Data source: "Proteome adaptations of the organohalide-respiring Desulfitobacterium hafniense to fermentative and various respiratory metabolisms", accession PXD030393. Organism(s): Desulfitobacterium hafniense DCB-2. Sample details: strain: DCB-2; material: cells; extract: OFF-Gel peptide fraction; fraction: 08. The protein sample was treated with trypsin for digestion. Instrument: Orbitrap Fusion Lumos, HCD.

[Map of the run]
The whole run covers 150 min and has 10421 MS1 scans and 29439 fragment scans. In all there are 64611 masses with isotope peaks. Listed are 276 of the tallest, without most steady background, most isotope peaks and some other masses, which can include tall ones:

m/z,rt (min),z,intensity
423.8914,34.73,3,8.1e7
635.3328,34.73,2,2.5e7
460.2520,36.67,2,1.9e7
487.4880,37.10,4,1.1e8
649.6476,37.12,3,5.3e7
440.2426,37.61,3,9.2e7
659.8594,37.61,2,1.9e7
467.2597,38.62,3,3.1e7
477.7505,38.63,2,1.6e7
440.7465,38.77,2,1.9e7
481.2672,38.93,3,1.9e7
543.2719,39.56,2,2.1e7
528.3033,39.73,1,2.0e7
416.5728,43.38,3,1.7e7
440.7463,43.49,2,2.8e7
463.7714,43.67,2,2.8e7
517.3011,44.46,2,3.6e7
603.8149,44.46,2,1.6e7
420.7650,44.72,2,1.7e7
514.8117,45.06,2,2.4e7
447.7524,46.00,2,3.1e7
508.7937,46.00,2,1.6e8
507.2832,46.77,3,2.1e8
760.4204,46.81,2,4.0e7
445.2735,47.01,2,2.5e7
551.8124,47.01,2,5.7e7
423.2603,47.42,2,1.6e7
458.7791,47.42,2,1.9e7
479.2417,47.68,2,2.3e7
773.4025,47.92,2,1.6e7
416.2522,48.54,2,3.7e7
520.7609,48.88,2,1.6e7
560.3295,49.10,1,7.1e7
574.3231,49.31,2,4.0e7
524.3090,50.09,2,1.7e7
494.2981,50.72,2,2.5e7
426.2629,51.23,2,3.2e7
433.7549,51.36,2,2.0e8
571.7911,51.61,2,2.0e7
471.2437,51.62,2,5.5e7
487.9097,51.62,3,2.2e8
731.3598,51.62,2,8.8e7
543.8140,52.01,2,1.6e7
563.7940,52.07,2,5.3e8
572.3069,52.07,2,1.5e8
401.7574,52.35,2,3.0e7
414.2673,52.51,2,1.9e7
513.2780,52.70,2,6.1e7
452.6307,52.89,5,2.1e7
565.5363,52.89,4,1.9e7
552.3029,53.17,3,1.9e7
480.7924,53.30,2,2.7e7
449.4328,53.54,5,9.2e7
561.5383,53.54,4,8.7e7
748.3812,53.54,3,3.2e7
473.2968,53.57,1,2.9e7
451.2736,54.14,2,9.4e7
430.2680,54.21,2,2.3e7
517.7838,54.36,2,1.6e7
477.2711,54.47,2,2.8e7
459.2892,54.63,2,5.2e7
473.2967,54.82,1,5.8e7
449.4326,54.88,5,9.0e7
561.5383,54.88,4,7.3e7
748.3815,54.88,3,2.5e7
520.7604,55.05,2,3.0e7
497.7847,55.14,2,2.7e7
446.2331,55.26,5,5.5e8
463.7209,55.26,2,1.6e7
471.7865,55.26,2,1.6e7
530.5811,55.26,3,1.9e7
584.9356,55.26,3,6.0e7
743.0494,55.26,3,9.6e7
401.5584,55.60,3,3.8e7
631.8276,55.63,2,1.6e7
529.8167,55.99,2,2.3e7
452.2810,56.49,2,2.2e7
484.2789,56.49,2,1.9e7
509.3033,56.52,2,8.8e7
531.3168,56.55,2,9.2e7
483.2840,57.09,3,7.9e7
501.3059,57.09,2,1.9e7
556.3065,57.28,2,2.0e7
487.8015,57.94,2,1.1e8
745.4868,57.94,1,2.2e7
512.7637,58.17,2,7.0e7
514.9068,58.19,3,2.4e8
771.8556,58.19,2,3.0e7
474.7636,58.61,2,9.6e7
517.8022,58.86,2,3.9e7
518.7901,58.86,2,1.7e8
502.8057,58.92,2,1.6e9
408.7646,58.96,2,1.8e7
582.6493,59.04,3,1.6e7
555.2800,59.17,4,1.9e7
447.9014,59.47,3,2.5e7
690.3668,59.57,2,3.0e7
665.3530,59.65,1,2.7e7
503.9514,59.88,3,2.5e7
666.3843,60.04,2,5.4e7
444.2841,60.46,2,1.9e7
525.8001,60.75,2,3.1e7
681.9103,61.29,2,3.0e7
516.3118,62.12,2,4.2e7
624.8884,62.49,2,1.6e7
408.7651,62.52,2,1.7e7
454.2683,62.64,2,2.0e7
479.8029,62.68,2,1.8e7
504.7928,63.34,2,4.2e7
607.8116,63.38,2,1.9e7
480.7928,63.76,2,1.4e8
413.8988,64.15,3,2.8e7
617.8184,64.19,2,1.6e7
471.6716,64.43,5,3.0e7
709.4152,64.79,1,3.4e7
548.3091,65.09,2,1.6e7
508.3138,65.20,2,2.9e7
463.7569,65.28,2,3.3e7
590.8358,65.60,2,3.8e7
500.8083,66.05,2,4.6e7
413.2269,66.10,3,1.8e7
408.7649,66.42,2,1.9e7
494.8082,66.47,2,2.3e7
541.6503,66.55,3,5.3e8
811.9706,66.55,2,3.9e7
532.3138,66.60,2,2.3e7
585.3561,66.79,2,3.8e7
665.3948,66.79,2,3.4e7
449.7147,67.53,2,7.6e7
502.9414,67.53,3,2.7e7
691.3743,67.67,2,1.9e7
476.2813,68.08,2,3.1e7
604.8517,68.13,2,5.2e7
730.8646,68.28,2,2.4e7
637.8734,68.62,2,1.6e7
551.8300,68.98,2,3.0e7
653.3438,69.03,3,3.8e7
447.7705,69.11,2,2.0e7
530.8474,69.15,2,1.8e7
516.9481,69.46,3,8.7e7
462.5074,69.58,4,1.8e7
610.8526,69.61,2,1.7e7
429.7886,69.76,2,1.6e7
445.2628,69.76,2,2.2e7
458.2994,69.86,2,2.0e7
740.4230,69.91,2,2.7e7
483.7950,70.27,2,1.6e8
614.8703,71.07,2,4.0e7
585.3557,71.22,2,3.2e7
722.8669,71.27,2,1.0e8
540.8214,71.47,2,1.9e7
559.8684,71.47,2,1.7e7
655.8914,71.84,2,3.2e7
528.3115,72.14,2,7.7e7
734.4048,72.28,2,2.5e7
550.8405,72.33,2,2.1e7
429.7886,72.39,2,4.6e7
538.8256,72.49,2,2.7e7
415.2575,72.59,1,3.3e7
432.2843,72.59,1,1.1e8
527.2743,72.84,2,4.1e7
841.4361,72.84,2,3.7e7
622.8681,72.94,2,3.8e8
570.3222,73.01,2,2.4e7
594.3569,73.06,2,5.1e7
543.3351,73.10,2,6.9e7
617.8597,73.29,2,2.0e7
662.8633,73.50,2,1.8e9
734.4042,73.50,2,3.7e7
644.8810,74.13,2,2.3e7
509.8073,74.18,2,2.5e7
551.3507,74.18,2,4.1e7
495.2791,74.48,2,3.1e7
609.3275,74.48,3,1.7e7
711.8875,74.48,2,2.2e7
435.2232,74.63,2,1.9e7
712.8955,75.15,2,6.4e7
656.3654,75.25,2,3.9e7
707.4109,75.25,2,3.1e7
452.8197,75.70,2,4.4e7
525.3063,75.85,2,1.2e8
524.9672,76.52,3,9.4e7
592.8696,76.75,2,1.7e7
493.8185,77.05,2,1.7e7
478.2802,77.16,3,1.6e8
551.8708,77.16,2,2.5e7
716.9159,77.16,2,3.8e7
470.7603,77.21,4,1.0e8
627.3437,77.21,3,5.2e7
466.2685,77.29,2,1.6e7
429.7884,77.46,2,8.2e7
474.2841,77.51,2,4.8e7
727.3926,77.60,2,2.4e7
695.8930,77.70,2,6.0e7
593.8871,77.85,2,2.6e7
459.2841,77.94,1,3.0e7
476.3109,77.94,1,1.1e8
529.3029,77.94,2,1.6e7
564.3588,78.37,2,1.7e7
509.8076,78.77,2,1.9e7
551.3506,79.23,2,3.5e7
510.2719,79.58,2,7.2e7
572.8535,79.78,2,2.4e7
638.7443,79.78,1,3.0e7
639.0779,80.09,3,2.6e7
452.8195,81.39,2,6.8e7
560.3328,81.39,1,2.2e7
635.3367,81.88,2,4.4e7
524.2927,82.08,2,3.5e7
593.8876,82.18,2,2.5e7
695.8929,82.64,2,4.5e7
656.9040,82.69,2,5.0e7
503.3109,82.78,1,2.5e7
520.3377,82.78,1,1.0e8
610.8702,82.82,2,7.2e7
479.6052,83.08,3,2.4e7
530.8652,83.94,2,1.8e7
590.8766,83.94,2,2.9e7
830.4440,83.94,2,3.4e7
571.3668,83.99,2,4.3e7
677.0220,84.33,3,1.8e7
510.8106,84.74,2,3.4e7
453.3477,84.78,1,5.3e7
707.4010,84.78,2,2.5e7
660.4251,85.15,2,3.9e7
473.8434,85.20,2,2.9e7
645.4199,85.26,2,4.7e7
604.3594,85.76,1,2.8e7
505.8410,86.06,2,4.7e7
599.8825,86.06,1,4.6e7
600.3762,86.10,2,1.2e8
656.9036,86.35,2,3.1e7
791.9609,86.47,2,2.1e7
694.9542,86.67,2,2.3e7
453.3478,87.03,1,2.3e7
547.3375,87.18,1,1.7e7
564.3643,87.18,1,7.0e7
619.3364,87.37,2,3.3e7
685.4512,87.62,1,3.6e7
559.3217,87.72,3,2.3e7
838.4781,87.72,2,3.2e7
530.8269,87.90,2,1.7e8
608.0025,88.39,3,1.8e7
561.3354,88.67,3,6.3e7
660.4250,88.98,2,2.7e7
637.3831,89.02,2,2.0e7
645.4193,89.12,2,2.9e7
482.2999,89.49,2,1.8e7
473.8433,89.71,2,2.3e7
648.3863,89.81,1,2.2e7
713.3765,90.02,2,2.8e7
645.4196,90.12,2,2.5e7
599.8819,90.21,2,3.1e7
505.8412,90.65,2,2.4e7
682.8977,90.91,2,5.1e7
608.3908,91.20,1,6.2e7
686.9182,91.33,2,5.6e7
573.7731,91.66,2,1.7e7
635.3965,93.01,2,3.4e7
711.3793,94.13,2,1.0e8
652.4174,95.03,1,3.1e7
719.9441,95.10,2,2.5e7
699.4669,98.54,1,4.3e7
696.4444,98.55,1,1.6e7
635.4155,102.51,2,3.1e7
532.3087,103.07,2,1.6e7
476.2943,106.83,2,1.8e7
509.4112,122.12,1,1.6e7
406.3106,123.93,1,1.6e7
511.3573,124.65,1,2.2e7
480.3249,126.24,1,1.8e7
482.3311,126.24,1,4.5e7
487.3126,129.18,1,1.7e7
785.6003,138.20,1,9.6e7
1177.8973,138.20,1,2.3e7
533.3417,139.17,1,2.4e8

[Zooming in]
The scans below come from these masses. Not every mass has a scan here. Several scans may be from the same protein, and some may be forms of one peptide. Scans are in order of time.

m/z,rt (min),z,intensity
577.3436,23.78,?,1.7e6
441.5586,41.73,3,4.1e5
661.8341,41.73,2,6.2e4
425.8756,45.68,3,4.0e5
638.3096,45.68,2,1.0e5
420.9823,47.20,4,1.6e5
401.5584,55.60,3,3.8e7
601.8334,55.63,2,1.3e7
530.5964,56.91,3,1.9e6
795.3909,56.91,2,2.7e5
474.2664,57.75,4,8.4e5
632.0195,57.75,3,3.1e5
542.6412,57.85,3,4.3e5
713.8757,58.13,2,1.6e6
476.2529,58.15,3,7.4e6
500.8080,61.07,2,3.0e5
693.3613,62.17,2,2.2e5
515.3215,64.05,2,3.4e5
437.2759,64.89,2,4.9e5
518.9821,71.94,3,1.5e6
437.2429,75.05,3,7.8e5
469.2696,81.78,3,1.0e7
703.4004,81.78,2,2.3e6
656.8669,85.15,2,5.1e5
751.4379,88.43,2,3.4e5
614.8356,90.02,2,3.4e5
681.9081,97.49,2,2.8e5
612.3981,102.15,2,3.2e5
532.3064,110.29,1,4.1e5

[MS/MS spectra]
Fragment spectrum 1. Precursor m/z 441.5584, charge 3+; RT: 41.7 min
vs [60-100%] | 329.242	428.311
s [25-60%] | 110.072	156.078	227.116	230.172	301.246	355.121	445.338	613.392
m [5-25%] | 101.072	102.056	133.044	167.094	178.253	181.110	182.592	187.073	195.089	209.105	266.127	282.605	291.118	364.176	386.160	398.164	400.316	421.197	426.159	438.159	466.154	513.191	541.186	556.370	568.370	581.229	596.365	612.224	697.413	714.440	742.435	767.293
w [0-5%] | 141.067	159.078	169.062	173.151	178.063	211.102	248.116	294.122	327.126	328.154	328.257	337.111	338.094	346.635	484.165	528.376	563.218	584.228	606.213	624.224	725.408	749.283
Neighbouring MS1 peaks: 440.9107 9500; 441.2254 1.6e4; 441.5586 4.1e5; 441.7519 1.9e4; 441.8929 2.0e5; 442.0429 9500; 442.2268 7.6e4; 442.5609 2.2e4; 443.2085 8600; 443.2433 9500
Possible sequences: {"[+229.1629]-VVQGEC[+57.0215]GHAH": "99%"}
Ions assigned: {"immonium Q": 101.07, "immonium E": 102.06, "immonium H": 110.07, "immonium C(cam)": 133.04, "y1": 156.08, "int. GE-CO": 159.08, "int. GH-CO": 167.09, "int. GE-H2O": 169.06, "y3²⁺": 182.59, "int. GE": 187.07, "int. GH": 195.09, "y2-H2O": 209.11, "y4²⁺": 211.10, "y2": 227.12, "cleaved tag": 230.17, "int. GHA": 266.13, "y5²⁺": 291.12, "a1": 301.25, "b1": 329.24, "y6-H2O²⁺": 346.64, "int. C[+57.0215]GH": 355.12, "y3": 364.18, "a2": 400.32, "y4": 421.20, "int. C[+57.0215]GHA": 426.16, "b2": 428.31, "int. EC[+57.0215]GH": 484.17, "a3": 528.38, "b3": 556.37, "y5": 581.23, "b4-NH3": 596.37, "b4": 613.39, "a5": 714.44, "b5-NH3": 725.41, "b5": 742.44, "y7-H2O": 749.28, "y7": 767.29}

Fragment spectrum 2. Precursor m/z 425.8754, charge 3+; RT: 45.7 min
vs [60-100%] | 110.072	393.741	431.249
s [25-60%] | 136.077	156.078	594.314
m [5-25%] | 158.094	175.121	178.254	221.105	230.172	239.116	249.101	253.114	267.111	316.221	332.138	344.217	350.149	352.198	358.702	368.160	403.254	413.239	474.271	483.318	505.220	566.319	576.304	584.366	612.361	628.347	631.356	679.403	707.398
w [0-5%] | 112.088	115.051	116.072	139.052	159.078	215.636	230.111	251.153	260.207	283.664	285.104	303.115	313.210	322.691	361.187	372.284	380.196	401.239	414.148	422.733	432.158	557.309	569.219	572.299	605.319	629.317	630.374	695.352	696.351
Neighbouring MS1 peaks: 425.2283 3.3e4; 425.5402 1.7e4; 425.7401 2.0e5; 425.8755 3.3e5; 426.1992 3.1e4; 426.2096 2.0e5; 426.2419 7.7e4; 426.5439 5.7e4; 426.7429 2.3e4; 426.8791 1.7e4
Possible sequences: {"[+229.1629]-NSYIHEM[+15.9949]H": "99%"}
Ions assigned: {"immonium H": 110.07, "immonium Y": 136.08, "y1": 156.08, "cleaved tag": 230.17, "y2-CH4SO": 239.12, "int. HE-H2O": 249.10, "int. IH": 251.15, "int. HE": 267.11, "y2-H2O": 285.10, "y2": 303.12, "a1": 316.22, "b1": 344.22, "y3-CH4SO": 368.16, "int. IHE": 380.20, "a2": 403.25, "b2-H2O": 413.24, "y3-H2O": 414.15, "b5²⁺": 422.73, "b2": 431.25, "y3": 432.16, "y4-CH4SO": 505.22, "a3": 566.32, "y4": 569.22, "b3-H2O": 576.30, "b3": 594.31, "a4": 679.40, "b4": 707.40}

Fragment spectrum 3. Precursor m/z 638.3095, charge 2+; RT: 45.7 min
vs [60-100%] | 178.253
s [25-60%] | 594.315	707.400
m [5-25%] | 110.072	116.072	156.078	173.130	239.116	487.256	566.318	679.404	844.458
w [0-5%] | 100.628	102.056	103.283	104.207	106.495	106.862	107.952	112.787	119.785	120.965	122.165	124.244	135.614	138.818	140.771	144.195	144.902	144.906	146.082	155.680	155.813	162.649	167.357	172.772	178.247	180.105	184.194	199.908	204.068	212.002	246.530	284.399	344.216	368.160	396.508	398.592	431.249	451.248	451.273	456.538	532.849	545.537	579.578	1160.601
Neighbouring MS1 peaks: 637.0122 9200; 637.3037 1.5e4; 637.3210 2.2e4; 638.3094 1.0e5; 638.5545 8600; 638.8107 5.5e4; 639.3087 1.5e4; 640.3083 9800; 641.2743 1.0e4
The same neutral mass as scan 2, in a different charge state and at about the same time. The peaks in common include that scan's b1, b2, b3, b4 and y1.
Possible sequences: {"[+229.1629]-NSYIHEM[+15.9949]H": "99%"}
Ions assigned: {"immonium E": 102.06, "immonium H": 110.07, "y1": 156.08, "y2-CH4SO": 239.12, "b1": 344.22, "y3-CH4SO": 368.16, "b2": 431.25, "b6²⁺": 487.26, "a3": 566.32, "b3": 594.32, "a4": 679.40, "b4": 707.40, "b5": 844.46}

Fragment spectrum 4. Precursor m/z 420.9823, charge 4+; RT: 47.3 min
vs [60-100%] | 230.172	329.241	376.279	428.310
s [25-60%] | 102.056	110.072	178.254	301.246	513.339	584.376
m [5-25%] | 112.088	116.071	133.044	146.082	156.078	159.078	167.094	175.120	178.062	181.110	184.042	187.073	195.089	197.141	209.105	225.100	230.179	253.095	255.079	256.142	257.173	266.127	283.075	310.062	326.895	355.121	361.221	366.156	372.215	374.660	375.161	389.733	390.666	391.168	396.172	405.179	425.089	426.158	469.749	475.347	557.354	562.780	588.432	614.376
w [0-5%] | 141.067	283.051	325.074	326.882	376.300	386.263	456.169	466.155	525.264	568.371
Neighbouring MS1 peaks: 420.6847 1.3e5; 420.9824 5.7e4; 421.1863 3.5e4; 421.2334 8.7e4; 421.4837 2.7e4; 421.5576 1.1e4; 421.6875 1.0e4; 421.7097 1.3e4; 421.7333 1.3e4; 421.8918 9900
Possible sequences: {"[+229.1629]-VVQ[+0.9840]GEC[+57.0215]GHAHK[+229.1629]": "99%"}
Ions assigned: {"immonium E": 102.06, "immonium H": 110.07, "immonium C(cam)": 133.04, "int. Q[+0.9840]G-CO": 159.08, "int. GH-CO": 167.09, "int. HA-CO": 181.11, "int. Q[+0.9840]G": 187.07, "int. GH": 195.09, "int. HA": 209.11, "cleaved tag": 230.17, "y2²⁺": 257.17, "int. GHA": 266.13, "a1": 301.25, "b1": 329.24, "int. C[+57.0215]GH": 355.12, "y4²⁺": 361.22, "y1": 376.28, "y5²⁺": 389.73, "int. C[+57.0215]GHA": 426.16, "b2": 428.31, "y6²⁺": 469.75, "y2": 513.34, "y7-H2O²⁺": 525.26, "b3": 557.35, "y8²⁺": 562.78, "y3": 584.38, "b4": 614.38}

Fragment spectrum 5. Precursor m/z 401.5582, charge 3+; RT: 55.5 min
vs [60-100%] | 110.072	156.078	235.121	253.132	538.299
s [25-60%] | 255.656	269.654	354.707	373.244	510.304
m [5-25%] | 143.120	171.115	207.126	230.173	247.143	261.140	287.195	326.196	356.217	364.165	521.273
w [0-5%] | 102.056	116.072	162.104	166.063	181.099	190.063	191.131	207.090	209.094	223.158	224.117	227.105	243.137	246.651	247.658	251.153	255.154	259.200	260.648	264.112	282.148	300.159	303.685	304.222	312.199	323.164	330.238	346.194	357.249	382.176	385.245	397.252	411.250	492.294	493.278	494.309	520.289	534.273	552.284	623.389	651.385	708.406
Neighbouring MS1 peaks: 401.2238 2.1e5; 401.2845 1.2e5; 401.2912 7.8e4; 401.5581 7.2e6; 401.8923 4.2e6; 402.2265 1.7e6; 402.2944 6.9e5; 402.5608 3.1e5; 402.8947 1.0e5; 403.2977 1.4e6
Possible sequences: {"[+229.1629]-GNHLGLEPH": "99%"}
Ions assigned: {"immonium E": 102.06, "immonium H": 110.07, "int. LG-CO": 143.12, "y1": 156.08, "int. LG": 171.12, "int. EP-H2O": 209.09, "int. HL-CO": 223.16, "int. EP": 227.11, "cleaved tag": 230.17, "y2-H2O": 235.12, "int. LE": 243.14, "int. HL": 251.15, "y2": 253.13, "a1": 259.20, "b3-H2O²⁺": 260.65, "b3-NH3²⁺": 261.14, "b3²⁺": 269.65, "int. GLE-H2O": 282.15, "b1": 287.20, "int. GLE": 300.16, "b4²⁺": 326.20, "b5-NH3²⁺": 346.19, "b5²⁺": 354.71, "y3-H2O": 364.17, "a2": 373.24, "y3": 382.18, "b6²⁺": 411.25, "a3": 510.30, "b3-H2O": 520.29, "b3-NH3": 521.27, "y5-H2O": 534.27, "b3": 538.30, "y5": 552.28, "a4": 623.39, "b4": 651.39, "b5": 708.41}

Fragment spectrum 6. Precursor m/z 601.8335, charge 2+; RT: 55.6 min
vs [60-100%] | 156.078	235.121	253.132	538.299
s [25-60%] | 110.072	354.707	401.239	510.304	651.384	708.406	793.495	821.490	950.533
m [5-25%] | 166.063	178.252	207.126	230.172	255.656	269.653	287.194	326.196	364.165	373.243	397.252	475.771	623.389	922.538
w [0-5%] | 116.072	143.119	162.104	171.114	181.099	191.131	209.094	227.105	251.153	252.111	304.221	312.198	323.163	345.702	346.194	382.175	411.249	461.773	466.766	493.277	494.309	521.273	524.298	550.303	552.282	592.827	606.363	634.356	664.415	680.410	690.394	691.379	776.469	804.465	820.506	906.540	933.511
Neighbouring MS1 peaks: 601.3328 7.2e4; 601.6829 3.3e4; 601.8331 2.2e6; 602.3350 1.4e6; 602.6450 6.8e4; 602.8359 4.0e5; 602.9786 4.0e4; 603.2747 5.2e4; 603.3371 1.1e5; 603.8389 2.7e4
Same neutral mass as scan 5, in a different charge state and at about the same time. The peaks in common include that scan's b4²⁺, b5, b5²⁺, b6²⁺, y1, y2, y3 and y5.
Possible sequences: {"[+229.1629]-GNHLGLEPH": "99%"}
Ions assigned: {"immonium H": 110.07, "int. LG-CO": 143.12, "y1": 156.08, "int. LG": 171.11, "int. EP-H2O": 209.09, "int. EP": 227.11, "cleaved tag": 230.17, "y2-H2O": 235.12, "int. HL": 251.15, "int. NH": 252.11, "y2": 253.13, "b1": 287.19, "b4²⁺": 326.20, "b5-H2O²⁺": 345.70, "b5-NH3²⁺": 346.19, "b5²⁺": 354.71, "y3-H2O": 364.17, "a2": 373.24, "y3": 382.18, "b2": 401.24, "b6²⁺": 411.25, "b7-H2O²⁺": 466.77, "b7²⁺": 475.77, "a3": 510.30, "b3-NH3": 521.27, "b8²⁺": 524.30, "b3": 538.30, "y5": 552.28, "p-H2O²⁺": 592.83, "a4": 623.39, "b4-NH3": 634.36, "b4": 651.38, "a5": 680.41, "b5-H2O": 690.39, "b5-NH3": 691.38, "b5": 708.41, "a6": 793.50, "b6-NH3": 804.47, "b6": 821.49, "a7": 922.54, "b7-NH3": 933.51, "b7": 950.53}

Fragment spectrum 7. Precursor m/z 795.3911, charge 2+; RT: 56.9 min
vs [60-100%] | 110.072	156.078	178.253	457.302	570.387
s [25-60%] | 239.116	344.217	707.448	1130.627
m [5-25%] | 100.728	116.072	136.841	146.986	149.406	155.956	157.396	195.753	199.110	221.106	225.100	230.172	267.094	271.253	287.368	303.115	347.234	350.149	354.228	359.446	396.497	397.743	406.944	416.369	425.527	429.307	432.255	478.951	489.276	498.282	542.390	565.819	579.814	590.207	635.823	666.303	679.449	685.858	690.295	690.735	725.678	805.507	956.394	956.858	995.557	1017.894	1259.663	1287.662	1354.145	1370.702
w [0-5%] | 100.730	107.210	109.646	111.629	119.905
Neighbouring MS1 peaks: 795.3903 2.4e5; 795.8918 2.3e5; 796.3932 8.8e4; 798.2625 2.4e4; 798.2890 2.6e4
Possible sequences: {"[+229.1629]-NLIHSSNYEM[+15.9949]H": "99%"}
Ions assigned: {"immonium H": 110.07, "y1": 156.08, "int. HS": 225.10, "cleaved tag": 230.17, "y2-CH4SO": 239.12, "y2": 303.12, "b1": 344.22, "b5²⁺": 397.74, "a2": 429.31, "b6-H2O²⁺": 432.26, "b2": 457.30, "b7-H2O²⁺": 489.28, "b7²⁺": 498.28, "a3": 542.39, "b3": 570.39, "b8²⁺": 579.81, "b9-NH3²⁺": 635.82, "a4": 679.45, "b4": 707.45, "y8-CH4SO": 956.39, "b7": 995.56, "a9": 1259.66, "b9": 1287.66, "b10-CH4SO": 1370.70}

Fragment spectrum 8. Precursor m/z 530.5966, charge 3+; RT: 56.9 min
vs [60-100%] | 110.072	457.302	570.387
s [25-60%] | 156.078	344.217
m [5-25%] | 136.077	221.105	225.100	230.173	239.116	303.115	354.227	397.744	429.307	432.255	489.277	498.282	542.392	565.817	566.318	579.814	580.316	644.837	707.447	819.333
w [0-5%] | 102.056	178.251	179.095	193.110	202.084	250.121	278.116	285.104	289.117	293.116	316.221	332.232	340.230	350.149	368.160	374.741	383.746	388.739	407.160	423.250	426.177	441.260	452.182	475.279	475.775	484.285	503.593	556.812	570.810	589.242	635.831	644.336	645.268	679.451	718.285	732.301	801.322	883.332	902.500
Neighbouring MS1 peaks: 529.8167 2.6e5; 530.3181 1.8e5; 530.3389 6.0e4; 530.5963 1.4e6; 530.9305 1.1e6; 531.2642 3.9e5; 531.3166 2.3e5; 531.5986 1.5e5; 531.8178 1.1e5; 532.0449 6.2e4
Same neutral mass as scan 7, in a different charge state and at about the same time. Recurring here: that scan's b2, b3, b4, b5²⁺, b7²⁺, b8²⁺, y1 and y2.
Possible sequences: {"[+229.1629]-NLIHSSNYEM[+15.9949]H": "99%"}
Ions assigned: {"immonium E": 102.06, "immonium H": 110.07, "immonium Y": 136.08, "y1": 156.08, "int. SN": 202.08, "int. HS": 225.10, "cleaved tag": 230.17, "y2-CH4SO": 239.12, "int. NY-CO": 250.12, "int. NY": 278.12, "y2-H2O": 285.10, "int. SSN": 289.12, "int. YE": 293.12, "y2": 303.12, "a1": 316.22, "b1": 344.22, "b4²⁺": 354.23, "y3-CH4SO": 368.16, "b5-H2O²⁺": 388.74, "b5²⁺": 397.74, "int. NYE": 407.16, "int. HSSN": 426.18, "a2": 429.31, "b6-H2O²⁺": 432.26, "b6²⁺": 441.26, "int. SSNY": 452.18, "b2": 457.30, "b7-H2O²⁺": 489.28, "b7²⁺": 498.28, "a3": 542.39, "b3": 570.39, "b8-H2O²⁺": 570.81, "b8²⁺": 579.81, "b8²⁺ isotope": 580.32, "b9²⁺": 644.34, "y5-CH4SO": 645.27, "a4": 679.45, "b4": 707.45, "y6-CH4SO": 732.30, "y7-CH4SO": 819.33, "y7": 883.33}

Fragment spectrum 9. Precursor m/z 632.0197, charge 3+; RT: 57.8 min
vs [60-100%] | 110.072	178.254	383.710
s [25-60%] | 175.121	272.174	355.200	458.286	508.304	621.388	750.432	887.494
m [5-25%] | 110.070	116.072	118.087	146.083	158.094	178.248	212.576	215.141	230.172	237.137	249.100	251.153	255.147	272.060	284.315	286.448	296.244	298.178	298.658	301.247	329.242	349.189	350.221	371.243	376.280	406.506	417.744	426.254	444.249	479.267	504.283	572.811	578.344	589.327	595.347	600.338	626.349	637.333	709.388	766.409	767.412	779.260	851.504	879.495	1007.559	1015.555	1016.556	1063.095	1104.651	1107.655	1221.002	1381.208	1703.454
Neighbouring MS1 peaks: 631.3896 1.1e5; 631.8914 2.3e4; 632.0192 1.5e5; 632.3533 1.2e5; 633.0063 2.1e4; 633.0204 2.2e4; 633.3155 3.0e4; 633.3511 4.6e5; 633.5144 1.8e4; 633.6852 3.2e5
Possible sequences: {"[+229.1629]-VEHNGLQHEIHVPR": "99%"}
Ions assigned: {"immonium H": 110.07, "y1-NH3": 158.09, "y1": 175.12, "cleaved tag": 230.17, "int. HV": 237.14, "int. IH": 251.15, "y2-NH3": 255.15, "y2": 272.17, "b3²⁺": 298.18, "a1": 301.25, "b1": 329.24, "int. IHV": 350.22, "b4²⁺": 355.20, "y3": 371.24, "b5²⁺": 383.71, "y7²⁺": 444.25, "b2": 458.29, "int. EIHV": 479.27, "b7²⁺": 504.28, "y4": 508.30, "b8²⁺": 572.81, "b3": 595.35, "y5": 621.39, "p-NH3³⁺": 626.35, "b9²⁺": 637.33, "b4": 709.39, "y6": 750.43, "b5": 766.41, "a6": 851.50, "b6": 879.50, "y7": 887.49, "b7": 1007.56, "y8": 1015.56, "y8 isotope": 1016.56}

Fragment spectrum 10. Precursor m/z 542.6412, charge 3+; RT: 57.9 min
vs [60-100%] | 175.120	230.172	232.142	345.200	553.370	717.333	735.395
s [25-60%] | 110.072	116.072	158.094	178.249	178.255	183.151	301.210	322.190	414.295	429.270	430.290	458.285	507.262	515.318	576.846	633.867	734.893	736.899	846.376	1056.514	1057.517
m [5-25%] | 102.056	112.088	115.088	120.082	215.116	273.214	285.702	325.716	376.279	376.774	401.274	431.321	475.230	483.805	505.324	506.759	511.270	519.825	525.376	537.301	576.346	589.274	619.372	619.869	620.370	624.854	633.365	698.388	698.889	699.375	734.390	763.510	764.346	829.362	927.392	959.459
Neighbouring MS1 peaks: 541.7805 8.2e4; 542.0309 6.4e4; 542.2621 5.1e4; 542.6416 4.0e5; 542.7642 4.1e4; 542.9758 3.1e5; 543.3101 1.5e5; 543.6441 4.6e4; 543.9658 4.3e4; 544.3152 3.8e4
Possible sequences: {"[+229.1629]-ALRPIEGANNEGR": "99%"}
Ions assigned: {"immonium E": 102.06, "immonium R-NH3": 112.09, "y1-NH3": 158.09, "y1": 175.12, "y2-NH3": 215.12, "cleaved tag": 230.17, "y2": 232.14, "a1": 273.21, "b3²⁺": 285.70, "b1": 301.21, "b4-NH3²⁺": 325.72, "b2": 414.30, "y4": 475.23, "b7²⁺": 483.81, "b3-NH3": 553.37, "b9²⁺": 576.35, "y5": 589.27, "b10-NH3²⁺": 624.85, "b10²⁺": 633.37, "y7": 717.33, "b5-NH3": 763.51, "y8": 846.38, "y9": 959.46, "y10": 1056.51, "y10 isotope": 1057.52}

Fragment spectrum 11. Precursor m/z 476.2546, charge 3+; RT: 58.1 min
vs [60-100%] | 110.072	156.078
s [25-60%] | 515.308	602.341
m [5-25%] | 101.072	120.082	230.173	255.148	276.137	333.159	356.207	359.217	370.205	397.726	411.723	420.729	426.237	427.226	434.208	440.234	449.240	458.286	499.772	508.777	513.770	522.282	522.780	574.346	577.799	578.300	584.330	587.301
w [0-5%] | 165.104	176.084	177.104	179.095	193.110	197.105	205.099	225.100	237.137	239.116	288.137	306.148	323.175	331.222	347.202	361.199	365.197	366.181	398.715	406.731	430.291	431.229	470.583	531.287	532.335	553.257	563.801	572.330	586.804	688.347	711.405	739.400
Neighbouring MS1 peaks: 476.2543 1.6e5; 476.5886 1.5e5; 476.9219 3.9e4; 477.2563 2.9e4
Possible sequences: {"[+229.1629]-EVGSHTGFQVH": "90%"}
Ions assigned: {"immonium Q": 101.07, "immonium H": 110.07, "immonium F": 120.08, "y1": 156.08, "int. GF-CO": 177.10, "int. SH-CO": 197.11, "int. GF": 205.10, "int. SH": 225.10, "cleaved tag": 230.17, "y2-H2O": 237.14, "int. HT": 239.12, "y2": 255.15, "int. FQ": 276.14, "int. TGF-H2O": 288.14, "int. TGF": 306.15, "a1": 331.22, "int. GFQ": 333.16, "b1": 359.22, "b5-H2O²⁺": 361.20, "y3-H2O": 365.20, "y3-NH3": 366.18, "b5²⁺": 370.21, "b6-H2O²⁺": 411.72, "b6²⁺": 420.73, "a2": 430.29, "int. TGFQ": 434.21, "b7-H2O²⁺": 440.23, "b7²⁺": 449.24, "b2": 458.29, "b8-H2O²⁺": 513.77, "b3": 515.31, "b8²⁺": 522.78, "a4": 574.35, "b9-H2O²⁺": 577.80, "b9-H2O²⁺ isotope": 578.30, "b4-H2O": 584.33, "b9²⁺": 586.80, "y5": 587.30, "b4": 602.34, "y6": 688.35, "a5": 711.41, "b5": 739.40}

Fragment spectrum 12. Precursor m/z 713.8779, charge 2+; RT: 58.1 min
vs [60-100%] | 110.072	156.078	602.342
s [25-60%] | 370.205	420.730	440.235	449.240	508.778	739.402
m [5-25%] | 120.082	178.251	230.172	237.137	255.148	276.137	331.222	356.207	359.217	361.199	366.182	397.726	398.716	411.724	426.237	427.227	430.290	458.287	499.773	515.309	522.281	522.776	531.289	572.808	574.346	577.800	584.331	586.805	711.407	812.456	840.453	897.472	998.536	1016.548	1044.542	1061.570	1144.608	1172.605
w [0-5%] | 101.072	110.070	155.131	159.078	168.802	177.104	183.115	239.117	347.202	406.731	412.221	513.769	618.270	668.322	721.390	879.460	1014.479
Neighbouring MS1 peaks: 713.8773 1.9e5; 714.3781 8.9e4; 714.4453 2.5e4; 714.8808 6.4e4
The same neutral mass as scan 11, in a different charge state and at about the same time. Shared peaks include scan 11's b5, b5²⁺, b6²⁺, b7²⁺, b8²⁺, b9²⁺, y1 and y2.
Possible sequences: {"[+229.1629]-EVGSHTGFQVH": "99%"}
Ions assigned: {"immonium Q": 101.07, "immonium H": 110.07, "immonium F": 120.08, "y1": 156.08, "int. TG": 159.08, "cleaved tag": 230.17, "y2-H2O": 237.14, "int. HT": 239.12, "y2": 255.15, "int. FQ": 276.14, "a1": 331.22, "b1": 359.22, "b5-H2O²⁺": 361.20, "y3-NH3": 366.18, "b5²⁺": 370.21, "b6-H2O²⁺": 411.72, "b6²⁺": 420.73, "a2": 430.29, "b7-H2O²⁺": 440.24, "b7²⁺": 449.24, "b2": 458.29, "b8-H2O²⁺": 513.77, "b3": 515.31, "b8²⁺": 522.78, "a4": 574.35, "b9-H2O²⁺": 577.80, "b4-H2O": 584.33, "b9²⁺": 586.81, "b4": 602.34, "a5": 711.41, "b5-H2O": 721.39, "b5": 739.40, "a6": 812.46, "b6": 840.45, "b7-H2O": 879.46, "b7": 897.47, "a8": 1016.55, "b8": 1044.54, "a9": 1144.61, "b9": 1172.61}

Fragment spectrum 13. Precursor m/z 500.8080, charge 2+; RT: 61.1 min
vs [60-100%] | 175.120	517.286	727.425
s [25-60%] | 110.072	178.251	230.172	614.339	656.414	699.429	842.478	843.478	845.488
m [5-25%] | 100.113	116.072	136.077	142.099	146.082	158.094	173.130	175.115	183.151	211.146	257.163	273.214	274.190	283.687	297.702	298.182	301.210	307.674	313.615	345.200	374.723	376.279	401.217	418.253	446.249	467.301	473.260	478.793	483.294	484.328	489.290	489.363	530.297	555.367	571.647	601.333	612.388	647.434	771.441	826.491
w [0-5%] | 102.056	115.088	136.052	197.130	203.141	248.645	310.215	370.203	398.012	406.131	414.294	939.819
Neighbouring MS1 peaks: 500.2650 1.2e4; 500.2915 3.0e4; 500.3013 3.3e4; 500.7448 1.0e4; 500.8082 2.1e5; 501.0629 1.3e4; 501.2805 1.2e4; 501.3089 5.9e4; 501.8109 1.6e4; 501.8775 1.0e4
Possible sequences: {"[+229.1629]-DTAPLVR": "99%"}
Ions assigned: {"y1-NH3": 158.09, "y1": 175.12, "int. PL-CO": 183.15, "int. PL": 211.15, "cleaved tag": 230.17, "y2-NH3": 257.16, "y2": 274.19, "int. PLV": 310.22, "b1": 345.20, "a2": 418.25, "b2": 446.25, "y4-NH3": 467.30, "y4": 484.33, "a3": 489.29, "b3": 517.29, "y5": 555.37, "b4": 614.34, "y6": 656.41, "a5": 699.43, "b5": 727.43, "b6": 826.49}

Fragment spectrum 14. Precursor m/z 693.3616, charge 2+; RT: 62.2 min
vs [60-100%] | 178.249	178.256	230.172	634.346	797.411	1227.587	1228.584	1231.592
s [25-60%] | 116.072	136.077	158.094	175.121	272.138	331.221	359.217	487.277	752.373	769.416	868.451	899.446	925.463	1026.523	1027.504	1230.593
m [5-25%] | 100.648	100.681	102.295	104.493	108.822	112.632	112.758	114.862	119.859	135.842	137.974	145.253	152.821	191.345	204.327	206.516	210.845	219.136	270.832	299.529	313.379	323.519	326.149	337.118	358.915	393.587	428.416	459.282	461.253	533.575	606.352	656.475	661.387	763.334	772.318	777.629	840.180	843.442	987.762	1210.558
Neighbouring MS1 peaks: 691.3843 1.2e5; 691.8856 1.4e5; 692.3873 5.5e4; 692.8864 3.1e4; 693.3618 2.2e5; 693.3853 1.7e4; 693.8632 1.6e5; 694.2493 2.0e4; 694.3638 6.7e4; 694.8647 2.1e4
Possible sequences: {"[+229.1629]-EQFYAGTANR": "99%"}
Ions assigned: {"immonium Y": 136.08, "y1-NH3": 158.09, "y1": 175.12, "cleaved tag": 230.17, "y2-NH3": 272.14, "a1": 331.22, "b1": 359.22, "a2": 459.28, "y4": 461.25, "b2": 487.28, "a3": 606.35, "b3": 634.35, "y7": 752.37, "a4": 769.42, "b4": 797.41, "b5": 868.45, "y8": 899.45, "b6": 925.46, "b7": 1026.52, "y9": 1027.50}

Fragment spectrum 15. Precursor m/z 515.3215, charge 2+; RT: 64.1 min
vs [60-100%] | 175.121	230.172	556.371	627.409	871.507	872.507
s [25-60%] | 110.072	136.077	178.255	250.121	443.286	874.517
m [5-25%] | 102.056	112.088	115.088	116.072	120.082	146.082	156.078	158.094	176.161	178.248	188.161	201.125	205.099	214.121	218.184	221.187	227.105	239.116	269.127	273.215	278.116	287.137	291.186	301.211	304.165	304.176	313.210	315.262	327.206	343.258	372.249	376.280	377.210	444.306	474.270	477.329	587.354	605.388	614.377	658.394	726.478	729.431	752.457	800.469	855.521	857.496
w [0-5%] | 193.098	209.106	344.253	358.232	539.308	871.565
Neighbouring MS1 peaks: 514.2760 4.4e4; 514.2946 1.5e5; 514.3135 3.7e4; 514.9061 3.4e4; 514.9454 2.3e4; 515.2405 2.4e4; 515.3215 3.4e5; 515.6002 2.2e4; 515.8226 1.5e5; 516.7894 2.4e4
Possible sequences: {"[+229.1629]-AAALAVER": "99%"}
Ions assigned: {"immonium E": 102.06, "immonium R-NH3": 112.09, "y1-NH3": 158.09, "y1": 175.12, "cleaved tag": 230.17, "a1": 273.22, "y2-NH3": 287.14, "b1": 301.21, "y2": 304.17, "int. AALA": 327.21, "a2": 344.25, "b2": 372.25, "b3": 443.29, "y4": 474.27, "b4": 556.37, "y5": 587.35, "b5": 627.41, "y6": 658.39, "b6": 726.48, "y7": 729.43, "b7": 855.52}

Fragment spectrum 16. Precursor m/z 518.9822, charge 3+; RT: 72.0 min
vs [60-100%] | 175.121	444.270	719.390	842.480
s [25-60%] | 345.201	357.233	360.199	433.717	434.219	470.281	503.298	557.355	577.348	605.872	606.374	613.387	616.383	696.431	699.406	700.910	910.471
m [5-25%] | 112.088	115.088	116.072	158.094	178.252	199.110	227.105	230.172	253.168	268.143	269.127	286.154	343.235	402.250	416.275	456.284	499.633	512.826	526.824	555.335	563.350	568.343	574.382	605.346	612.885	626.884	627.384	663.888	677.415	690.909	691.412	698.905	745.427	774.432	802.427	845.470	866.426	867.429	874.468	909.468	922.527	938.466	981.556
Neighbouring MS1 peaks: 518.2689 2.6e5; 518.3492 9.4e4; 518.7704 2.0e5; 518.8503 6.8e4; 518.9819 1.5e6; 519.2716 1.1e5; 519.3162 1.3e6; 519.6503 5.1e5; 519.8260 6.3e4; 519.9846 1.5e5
Possible sequences: {"[+229.1629]-DVIRPEITVQR": "99%"}
Ions assigned: {"immonium R-NH3": 112.09, "y1-NH3": 158.09, "y1": 175.12, "int. PE-CO": 199.11, "int. PE": 227.11, "cleaved tag": 230.17, "y2-NH3": 286.15, "b1": 345.20, "b4²⁺": 357.23, "y3": 402.25, "a2": 416.28, "b2": 444.27, "b6²⁺": 470.28, "y4": 503.30, "b7²⁺": 526.82, "b3": 557.36, "b8-H2O²⁺": 568.34, "b8²⁺": 577.35, "y10²⁺": 605.87, "y10²⁺ isotope": 606.37, "y5": 616.38, "b9²⁺": 626.88, "b9²⁺ isotope": 627.38, "b10²⁺": 690.91, "b10²⁺ isotope": 691.41, "b4-NH3": 696.43, "y6": 745.43, "y7": 842.48, "b6-NH3": 922.53, "y8-NH3": 981.56}

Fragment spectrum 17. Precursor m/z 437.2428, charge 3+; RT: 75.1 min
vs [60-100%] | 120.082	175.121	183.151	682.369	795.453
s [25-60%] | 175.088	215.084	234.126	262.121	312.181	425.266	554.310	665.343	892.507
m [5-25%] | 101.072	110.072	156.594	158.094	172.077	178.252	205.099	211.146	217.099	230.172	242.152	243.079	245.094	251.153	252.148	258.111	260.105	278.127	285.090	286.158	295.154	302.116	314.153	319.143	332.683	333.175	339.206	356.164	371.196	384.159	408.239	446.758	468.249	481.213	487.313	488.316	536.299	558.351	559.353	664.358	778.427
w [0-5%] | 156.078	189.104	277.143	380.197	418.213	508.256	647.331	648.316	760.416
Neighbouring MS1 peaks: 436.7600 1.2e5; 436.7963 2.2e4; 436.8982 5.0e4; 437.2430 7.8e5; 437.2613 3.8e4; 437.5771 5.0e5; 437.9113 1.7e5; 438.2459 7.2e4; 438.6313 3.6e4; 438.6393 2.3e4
Possible sequences: {"NFGVPLQEIHR": "99%"}
Ions assigned: {"immonium Q": 101.07, "immonium H": 110.07, "immonium F": 120.08, "y2²⁺": 156.59, "y1-NH3": 158.09, "y1": 175.12, "int. PL-CO": 183.15, "int. FG": 205.10, "int. PL": 211.15, "a2": 234.13, "int. LQ": 242.15, "b2-NH3": 245.09, "int. IH": 251.15, "int. QE": 258.11, "b2": 262.12, "y2-NH3": 295.15, "b3-NH3": 302.12, "y2": 312.18, "b3": 319.14, "y5-H2O²⁺": 332.68, "y5-NH3²⁺": 333.18, "int. PLQ": 339.21, "int. LQE": 371.20, "int. EIH": 380.20, "y3-NH3": 408.24, "b4": 418.21, "y3": 425.27, "y7²⁺": 446.76, "int. PLQE": 468.25, "int. QEIH": 508.26, "y4-H2O": 536.30, "y4": 554.31, "y5-H2O": 664.36, "y5-NH3": 665.34, "y5": 682.37, "y6-NH3": 778.43, "y6": 795.45, "y7": 892.51}

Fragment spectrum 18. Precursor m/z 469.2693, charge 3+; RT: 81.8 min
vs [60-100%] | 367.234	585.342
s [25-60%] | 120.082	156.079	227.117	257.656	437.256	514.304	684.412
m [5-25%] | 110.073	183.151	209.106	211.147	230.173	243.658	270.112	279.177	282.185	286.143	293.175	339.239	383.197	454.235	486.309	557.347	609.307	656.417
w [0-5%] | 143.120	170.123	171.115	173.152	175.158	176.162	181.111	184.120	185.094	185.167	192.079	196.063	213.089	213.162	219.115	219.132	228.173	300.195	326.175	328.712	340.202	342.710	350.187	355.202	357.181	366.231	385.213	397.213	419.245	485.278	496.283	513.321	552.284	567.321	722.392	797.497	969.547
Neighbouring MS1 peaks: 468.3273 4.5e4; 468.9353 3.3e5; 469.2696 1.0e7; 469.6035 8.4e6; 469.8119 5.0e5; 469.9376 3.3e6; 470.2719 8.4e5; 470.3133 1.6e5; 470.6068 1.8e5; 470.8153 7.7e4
Possible sequences: {"[+229.1629]-HFAVIGDPIAH": "99%"}
Ions assigned: {"immonium H": 110.07, "immonium F": 120.08, "int. AV-CO": 143.12, "y1": 156.08, "int. AV": 171.12, "int. PI-CO": 183.15, "b1²⁺": 184.12, "int. DP-CO": 185.09, "int. VI-CO": 185.17, "y2-H2O": 209.11, "int. PI": 211.15, "int. DP": 213.09, "int. VI": 213.16, "int. FA": 219.12, "y4²⁺": 219.13, "y2": 227.12, "cleaved tag": 230.17, "b2²⁺": 257.66, "int. GDP": 270.11, "int. PIA": 282.19, "int. IGD": 286.14, "b3²⁺": 293.18, "int. DPI": 326.18, "a1": 339.24, "y3": 340.20, "b4²⁺": 342.71, "b1": 367.23, "int. IGDP": 383.20, "int. VIGD": 385.21, "int. DPIA": 397.21, "y4-H2O": 419.25, "y4": 437.26, "b7²⁺": 485.28, "a2": 486.31, "b2": 514.30, "y5": 552.28, "a3": 557.35, "b3": 585.34, "y6": 609.31, "a4": 656.42, "b4": 684.41, "y7": 722.39, "b5": 797.50, "b7": 969.55}

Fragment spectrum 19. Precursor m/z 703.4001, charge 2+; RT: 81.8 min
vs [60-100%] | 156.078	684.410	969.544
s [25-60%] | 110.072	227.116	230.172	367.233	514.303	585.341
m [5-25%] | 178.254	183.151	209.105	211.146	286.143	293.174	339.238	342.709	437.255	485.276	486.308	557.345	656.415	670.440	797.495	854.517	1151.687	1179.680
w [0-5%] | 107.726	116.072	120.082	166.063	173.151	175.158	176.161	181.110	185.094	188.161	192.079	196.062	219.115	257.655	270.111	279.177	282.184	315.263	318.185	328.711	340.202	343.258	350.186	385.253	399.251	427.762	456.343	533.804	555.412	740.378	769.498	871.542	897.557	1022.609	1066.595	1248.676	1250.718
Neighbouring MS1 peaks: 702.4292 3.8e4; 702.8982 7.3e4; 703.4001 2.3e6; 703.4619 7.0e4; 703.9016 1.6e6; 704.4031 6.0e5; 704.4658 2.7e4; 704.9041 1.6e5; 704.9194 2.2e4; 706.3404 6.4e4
Same neutral mass as scan 18, at another charge and at about the same time. Recurring here: scan 18's b4, b5, b7, b7²⁺, y1, y2, y3 and y4.
Possible sequences: {"[+229.1629]-HFAVIGDPIAH": "99%"}
Ions assigned: {"immonium H": 110.07, "immonium F": 120.08, "y1": 156.08, "int. PI-CO": 183.15, "y2-H2O": 209.11, "int. PI": 211.15, "int. FA": 219.12, "y2": 227.12, "cleaved tag": 230.17, "int. GDP": 270.11, "int. PIA": 282.18, "int. IGD": 286.14, "int. FAV": 318.19, "a1": 339.24, "y3": 340.20, "b1": 367.23, "b5²⁺": 399.25, "b6²⁺": 427.76, "y4": 437.26, "b7²⁺": 485.28, "a2": 486.31, "b2": 514.30, "b8²⁺": 533.80, "a3": 557.35, "b3": 585.34, "a4": 656.42, "b4": 684.41, "a5": 769.50, "b5": 797.50, "b6": 854.52, "b7": 969.54, "b8": 1066.60, "a9": 1151.69, "b9": 1179.68, "b10": 1250.72}

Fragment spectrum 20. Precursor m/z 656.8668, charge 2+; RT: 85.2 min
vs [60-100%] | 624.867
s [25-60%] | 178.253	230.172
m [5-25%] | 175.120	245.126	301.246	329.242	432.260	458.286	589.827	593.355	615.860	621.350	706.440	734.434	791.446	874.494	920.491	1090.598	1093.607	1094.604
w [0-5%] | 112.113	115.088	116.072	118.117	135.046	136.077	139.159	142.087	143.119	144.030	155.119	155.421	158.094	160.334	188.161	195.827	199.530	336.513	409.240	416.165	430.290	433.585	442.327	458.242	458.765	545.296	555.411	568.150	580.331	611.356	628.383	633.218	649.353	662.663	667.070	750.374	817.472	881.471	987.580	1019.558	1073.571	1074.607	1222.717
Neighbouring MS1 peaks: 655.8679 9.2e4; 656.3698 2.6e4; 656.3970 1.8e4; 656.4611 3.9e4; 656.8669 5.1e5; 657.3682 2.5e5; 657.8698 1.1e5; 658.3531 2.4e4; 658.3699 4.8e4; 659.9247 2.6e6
Possible sequences: {"[+229.1629]-VEYLM[+15.9949]GLSR": "99%"}
Ions assigned: {"immonium Y": 136.08, "y1-NH3": 158.09, "y1": 175.12, "cleaved tag": 230.17, "y2-NH3": 245.13, "a1": 301.25, "b1": 329.24, "a2": 430.29, "y4": 432.26, "b2": 458.29, "a3": 593.36, "b3": 621.35, "p-CH4SO²⁺": 624.87, "y6-CH4SO": 628.38, "a4": 706.44, "b4": 734.43, "y7-CH4SO": 791.45, "b5-CH4SO": 817.47, "b6-CH4SO": 874.49, "b5": 881.47, "b6-H2O": 920.49, "b7-CH4SO": 987.58, "b8-CH4SO": 1074.61}

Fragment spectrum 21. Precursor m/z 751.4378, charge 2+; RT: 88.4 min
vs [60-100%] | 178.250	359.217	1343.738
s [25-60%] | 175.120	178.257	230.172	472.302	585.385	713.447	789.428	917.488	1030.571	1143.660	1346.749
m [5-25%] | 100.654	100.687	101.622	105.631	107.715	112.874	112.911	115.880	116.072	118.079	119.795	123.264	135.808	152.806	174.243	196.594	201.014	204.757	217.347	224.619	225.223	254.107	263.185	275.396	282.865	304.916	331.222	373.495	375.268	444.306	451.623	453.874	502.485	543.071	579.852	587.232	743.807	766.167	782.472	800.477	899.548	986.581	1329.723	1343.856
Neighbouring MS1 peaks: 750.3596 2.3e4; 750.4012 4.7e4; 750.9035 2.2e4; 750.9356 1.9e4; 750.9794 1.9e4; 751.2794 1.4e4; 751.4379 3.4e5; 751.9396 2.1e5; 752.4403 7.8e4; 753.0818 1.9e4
Possible sequences: {"[+229.1629]-ELLQSVSNNLR": "99%"}
Ions assigned: {"y1": 175.12, "cleaved tag": 230.17, "a1": 331.22, "b1": 359.22, "a2": 444.31, "b2": 472.30, "b3": 585.39, "b4": 713.45, "b5-H2O": 782.47, "y7": 789.43, "b5": 800.48, "b6": 899.55, "y8": 917.49, "b7": 986.58, "y9": 1030.57, "y10": 1143.66}

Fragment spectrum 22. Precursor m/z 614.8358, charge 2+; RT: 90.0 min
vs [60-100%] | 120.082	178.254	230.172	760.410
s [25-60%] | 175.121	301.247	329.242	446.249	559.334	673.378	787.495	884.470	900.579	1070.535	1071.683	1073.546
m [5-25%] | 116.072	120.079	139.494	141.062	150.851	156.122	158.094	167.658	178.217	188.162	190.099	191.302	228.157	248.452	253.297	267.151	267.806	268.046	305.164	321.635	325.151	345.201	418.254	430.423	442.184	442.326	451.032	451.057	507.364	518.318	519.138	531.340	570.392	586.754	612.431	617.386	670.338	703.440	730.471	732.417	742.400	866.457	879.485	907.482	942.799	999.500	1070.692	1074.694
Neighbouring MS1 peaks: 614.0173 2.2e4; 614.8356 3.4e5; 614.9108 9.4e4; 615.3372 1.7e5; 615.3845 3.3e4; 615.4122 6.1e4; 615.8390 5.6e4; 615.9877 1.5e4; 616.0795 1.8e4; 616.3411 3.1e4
Possible sequences: {"[+229.1629]-DTINSFFR": "99%"}
Ions assigned: {"immonium F": 120.08, "y1-NH3": 158.09, "y1": 175.12, "cleaved tag": 230.17, "y2-NH3": 305.16, "b1": 345.20, "a2": 418.25, "b2": 446.25, "a3": 531.34, "b3": 559.33, "y5": 670.34, "b4": 673.38, "a5": 732.42, "b5-H2O": 742.40, "b5": 760.41, "y7-H2O": 866.46, "a6": 879.49, "y7": 884.47, "b6": 907.48}

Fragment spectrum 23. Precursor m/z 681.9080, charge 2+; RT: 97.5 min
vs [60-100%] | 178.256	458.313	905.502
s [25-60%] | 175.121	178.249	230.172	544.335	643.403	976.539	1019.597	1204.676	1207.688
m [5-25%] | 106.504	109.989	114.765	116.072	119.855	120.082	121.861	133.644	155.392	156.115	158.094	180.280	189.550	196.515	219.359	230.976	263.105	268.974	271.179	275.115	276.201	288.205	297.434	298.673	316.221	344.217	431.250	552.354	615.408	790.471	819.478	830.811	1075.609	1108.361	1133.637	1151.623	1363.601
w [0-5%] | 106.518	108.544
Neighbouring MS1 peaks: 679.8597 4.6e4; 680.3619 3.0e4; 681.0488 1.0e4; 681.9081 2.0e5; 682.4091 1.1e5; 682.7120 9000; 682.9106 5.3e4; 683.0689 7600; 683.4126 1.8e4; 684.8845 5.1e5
Possible sequences: {"[+229.1629]-NSLVFDAVIR": "99%"}
Ions assigned: {"immonium F": 120.08, "y1-NH3": 158.09, "y1": 175.12, "cleaved tag": 230.17, "int. FD": 263.11, "y2-NH3": 271.18, "y2": 288.21, "a1": 316.22, "b1": 344.22, "b2": 431.25, "y4": 458.31, "b3": 544.34, "a4": 615.41, "b4": 643.40, "b5": 790.47, "y7": 819.48, "b6": 905.50, "b7": 976.54, "y9": 1019.60, "b8": 1075.61}

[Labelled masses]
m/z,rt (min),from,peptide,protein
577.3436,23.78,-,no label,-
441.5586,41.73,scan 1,[+229.1629]-VVQGEC[+57.0215]GHAH,4Fe-4S ferredoxin (B8G0P8)
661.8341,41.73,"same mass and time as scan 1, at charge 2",[+229.1629]-VVQGEC[+57.0215]GHAH,4Fe-4S ferredoxin (B8G0P8)
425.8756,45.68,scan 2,[+229.1629]-NSYIHEM[+15.9949]H,Reductive dehalogenase (B8FVY9)
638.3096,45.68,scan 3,[+229.1629]-NSYIHEM[+15.9949]H,Reductive dehalogenase (B8FVY9)
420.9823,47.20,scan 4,[+229.1629]-VVQ[+0.9840]GEC[+57.0215]GHAHK[+229.1629],4Fe-4S ferredoxin (B8G0P8)
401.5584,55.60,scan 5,[+229.1629]-GNHLGLEPH,"4Fe-4S ferredoxin, iron-sulfur binding (B8G0Q6)"
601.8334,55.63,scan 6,[+229.1629]-GNHLGLEPH,"4Fe-4S ferredoxin, iron-sulfur binding (B8G0Q6)"
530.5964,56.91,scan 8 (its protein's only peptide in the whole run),[+229.1629]-NLIHSSNYEM[+15.9949]H,"Sigma54 specific transcriptional regulator, Fis family (B8FQQ1) (rests on one peptide)"
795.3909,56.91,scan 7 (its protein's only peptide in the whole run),[+229.1629]-NLIHSSNYEM[+15.9949]H,"Sigma54 specific transcriptional regulator, Fis family (B8FQQ1) (rests on one peptide)"
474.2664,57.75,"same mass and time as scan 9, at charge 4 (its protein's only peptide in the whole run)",[+229.1629]-VEHNGLQHEIHVPR,4Fe-4S ferredoxin iron-sulfur binding domain-containing protein (B8FVJ7) (rests on one peptide)
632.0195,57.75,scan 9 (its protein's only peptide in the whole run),[+229.1629]-VEHNGLQHEIHVPR,4Fe-4S ferredoxin iron-sulfur binding domain-containing protein (B8FVJ7) (rests on one peptide)
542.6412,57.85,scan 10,[+229.1629]-ALRPIEGANNEGR,ATP-dependent endonuclease of the OLD family-like protein (B8FV59)
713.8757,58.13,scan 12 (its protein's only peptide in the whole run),[+229.1629]-EVGSHTGFQVH,"Ferric uptake regulator, Fur family (B8FT71) (rests on one peptide)"
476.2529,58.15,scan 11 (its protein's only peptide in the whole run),[+229.1629]-EVGSHTGFQVH,"Ferric uptake regulator, Fur family (B8FT71) (rests on one peptide)"
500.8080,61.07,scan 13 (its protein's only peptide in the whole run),[+229.1629]-DTAPLVR,Radical SAM domain protein (B8FW95) (rests on one peptide)
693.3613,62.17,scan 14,[+229.1629]-EQFYAGTANR,tRNA-dihydrouridine synthase (B8FZE6)
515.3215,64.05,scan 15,[+229.1629]-AAALAVER,tRNA-dihydrouridine synthase (B8FZE6)
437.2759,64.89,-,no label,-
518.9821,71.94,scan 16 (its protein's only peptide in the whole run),[+229.1629]-DVIRPEITVQR,menC (rests on one peptide)
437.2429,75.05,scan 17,NFGVPLQEIHR,ABC transporter related (B8FSB6)
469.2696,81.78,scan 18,[+229.1629]-HFAVIGDPIAH,aroE
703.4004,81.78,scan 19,[+229.1629]-HFAVIGDPIAH,aroE
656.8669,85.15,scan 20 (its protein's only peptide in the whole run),[+229.1629]-VEYLM[+15.9949]GLSR,trpS (rests on one peptide)
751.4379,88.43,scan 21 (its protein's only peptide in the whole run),[+229.1629]-ELLQSVSNNLR,histidine kinase (B8G182) (rests on one peptide)
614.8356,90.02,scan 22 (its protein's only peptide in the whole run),[+229.1629]-DTINSFFR,Putative PAS/PAC sensor protein (B8FPY1) (rests on one peptide)
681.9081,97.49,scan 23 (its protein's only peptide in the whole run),[+229.1629]-NSLVFDAVIR,DUF86 domain-containing protein (B8FQF9) (rests on one peptide)
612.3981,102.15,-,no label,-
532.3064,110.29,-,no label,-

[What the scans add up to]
- Scans 1 and 4: 2 peptides of 4Fe-4S ferredoxin (Dhaf_0249, B8G0P8). These scans cover residues 340-350 of its 537 residues.
- Scans 14 and 15: 2 peptides of tRNA-dihydrouridine synthase (Dhaf_0161, B8FZE6). These scans cover residues 82-89 and 174-183 of its 321 residues.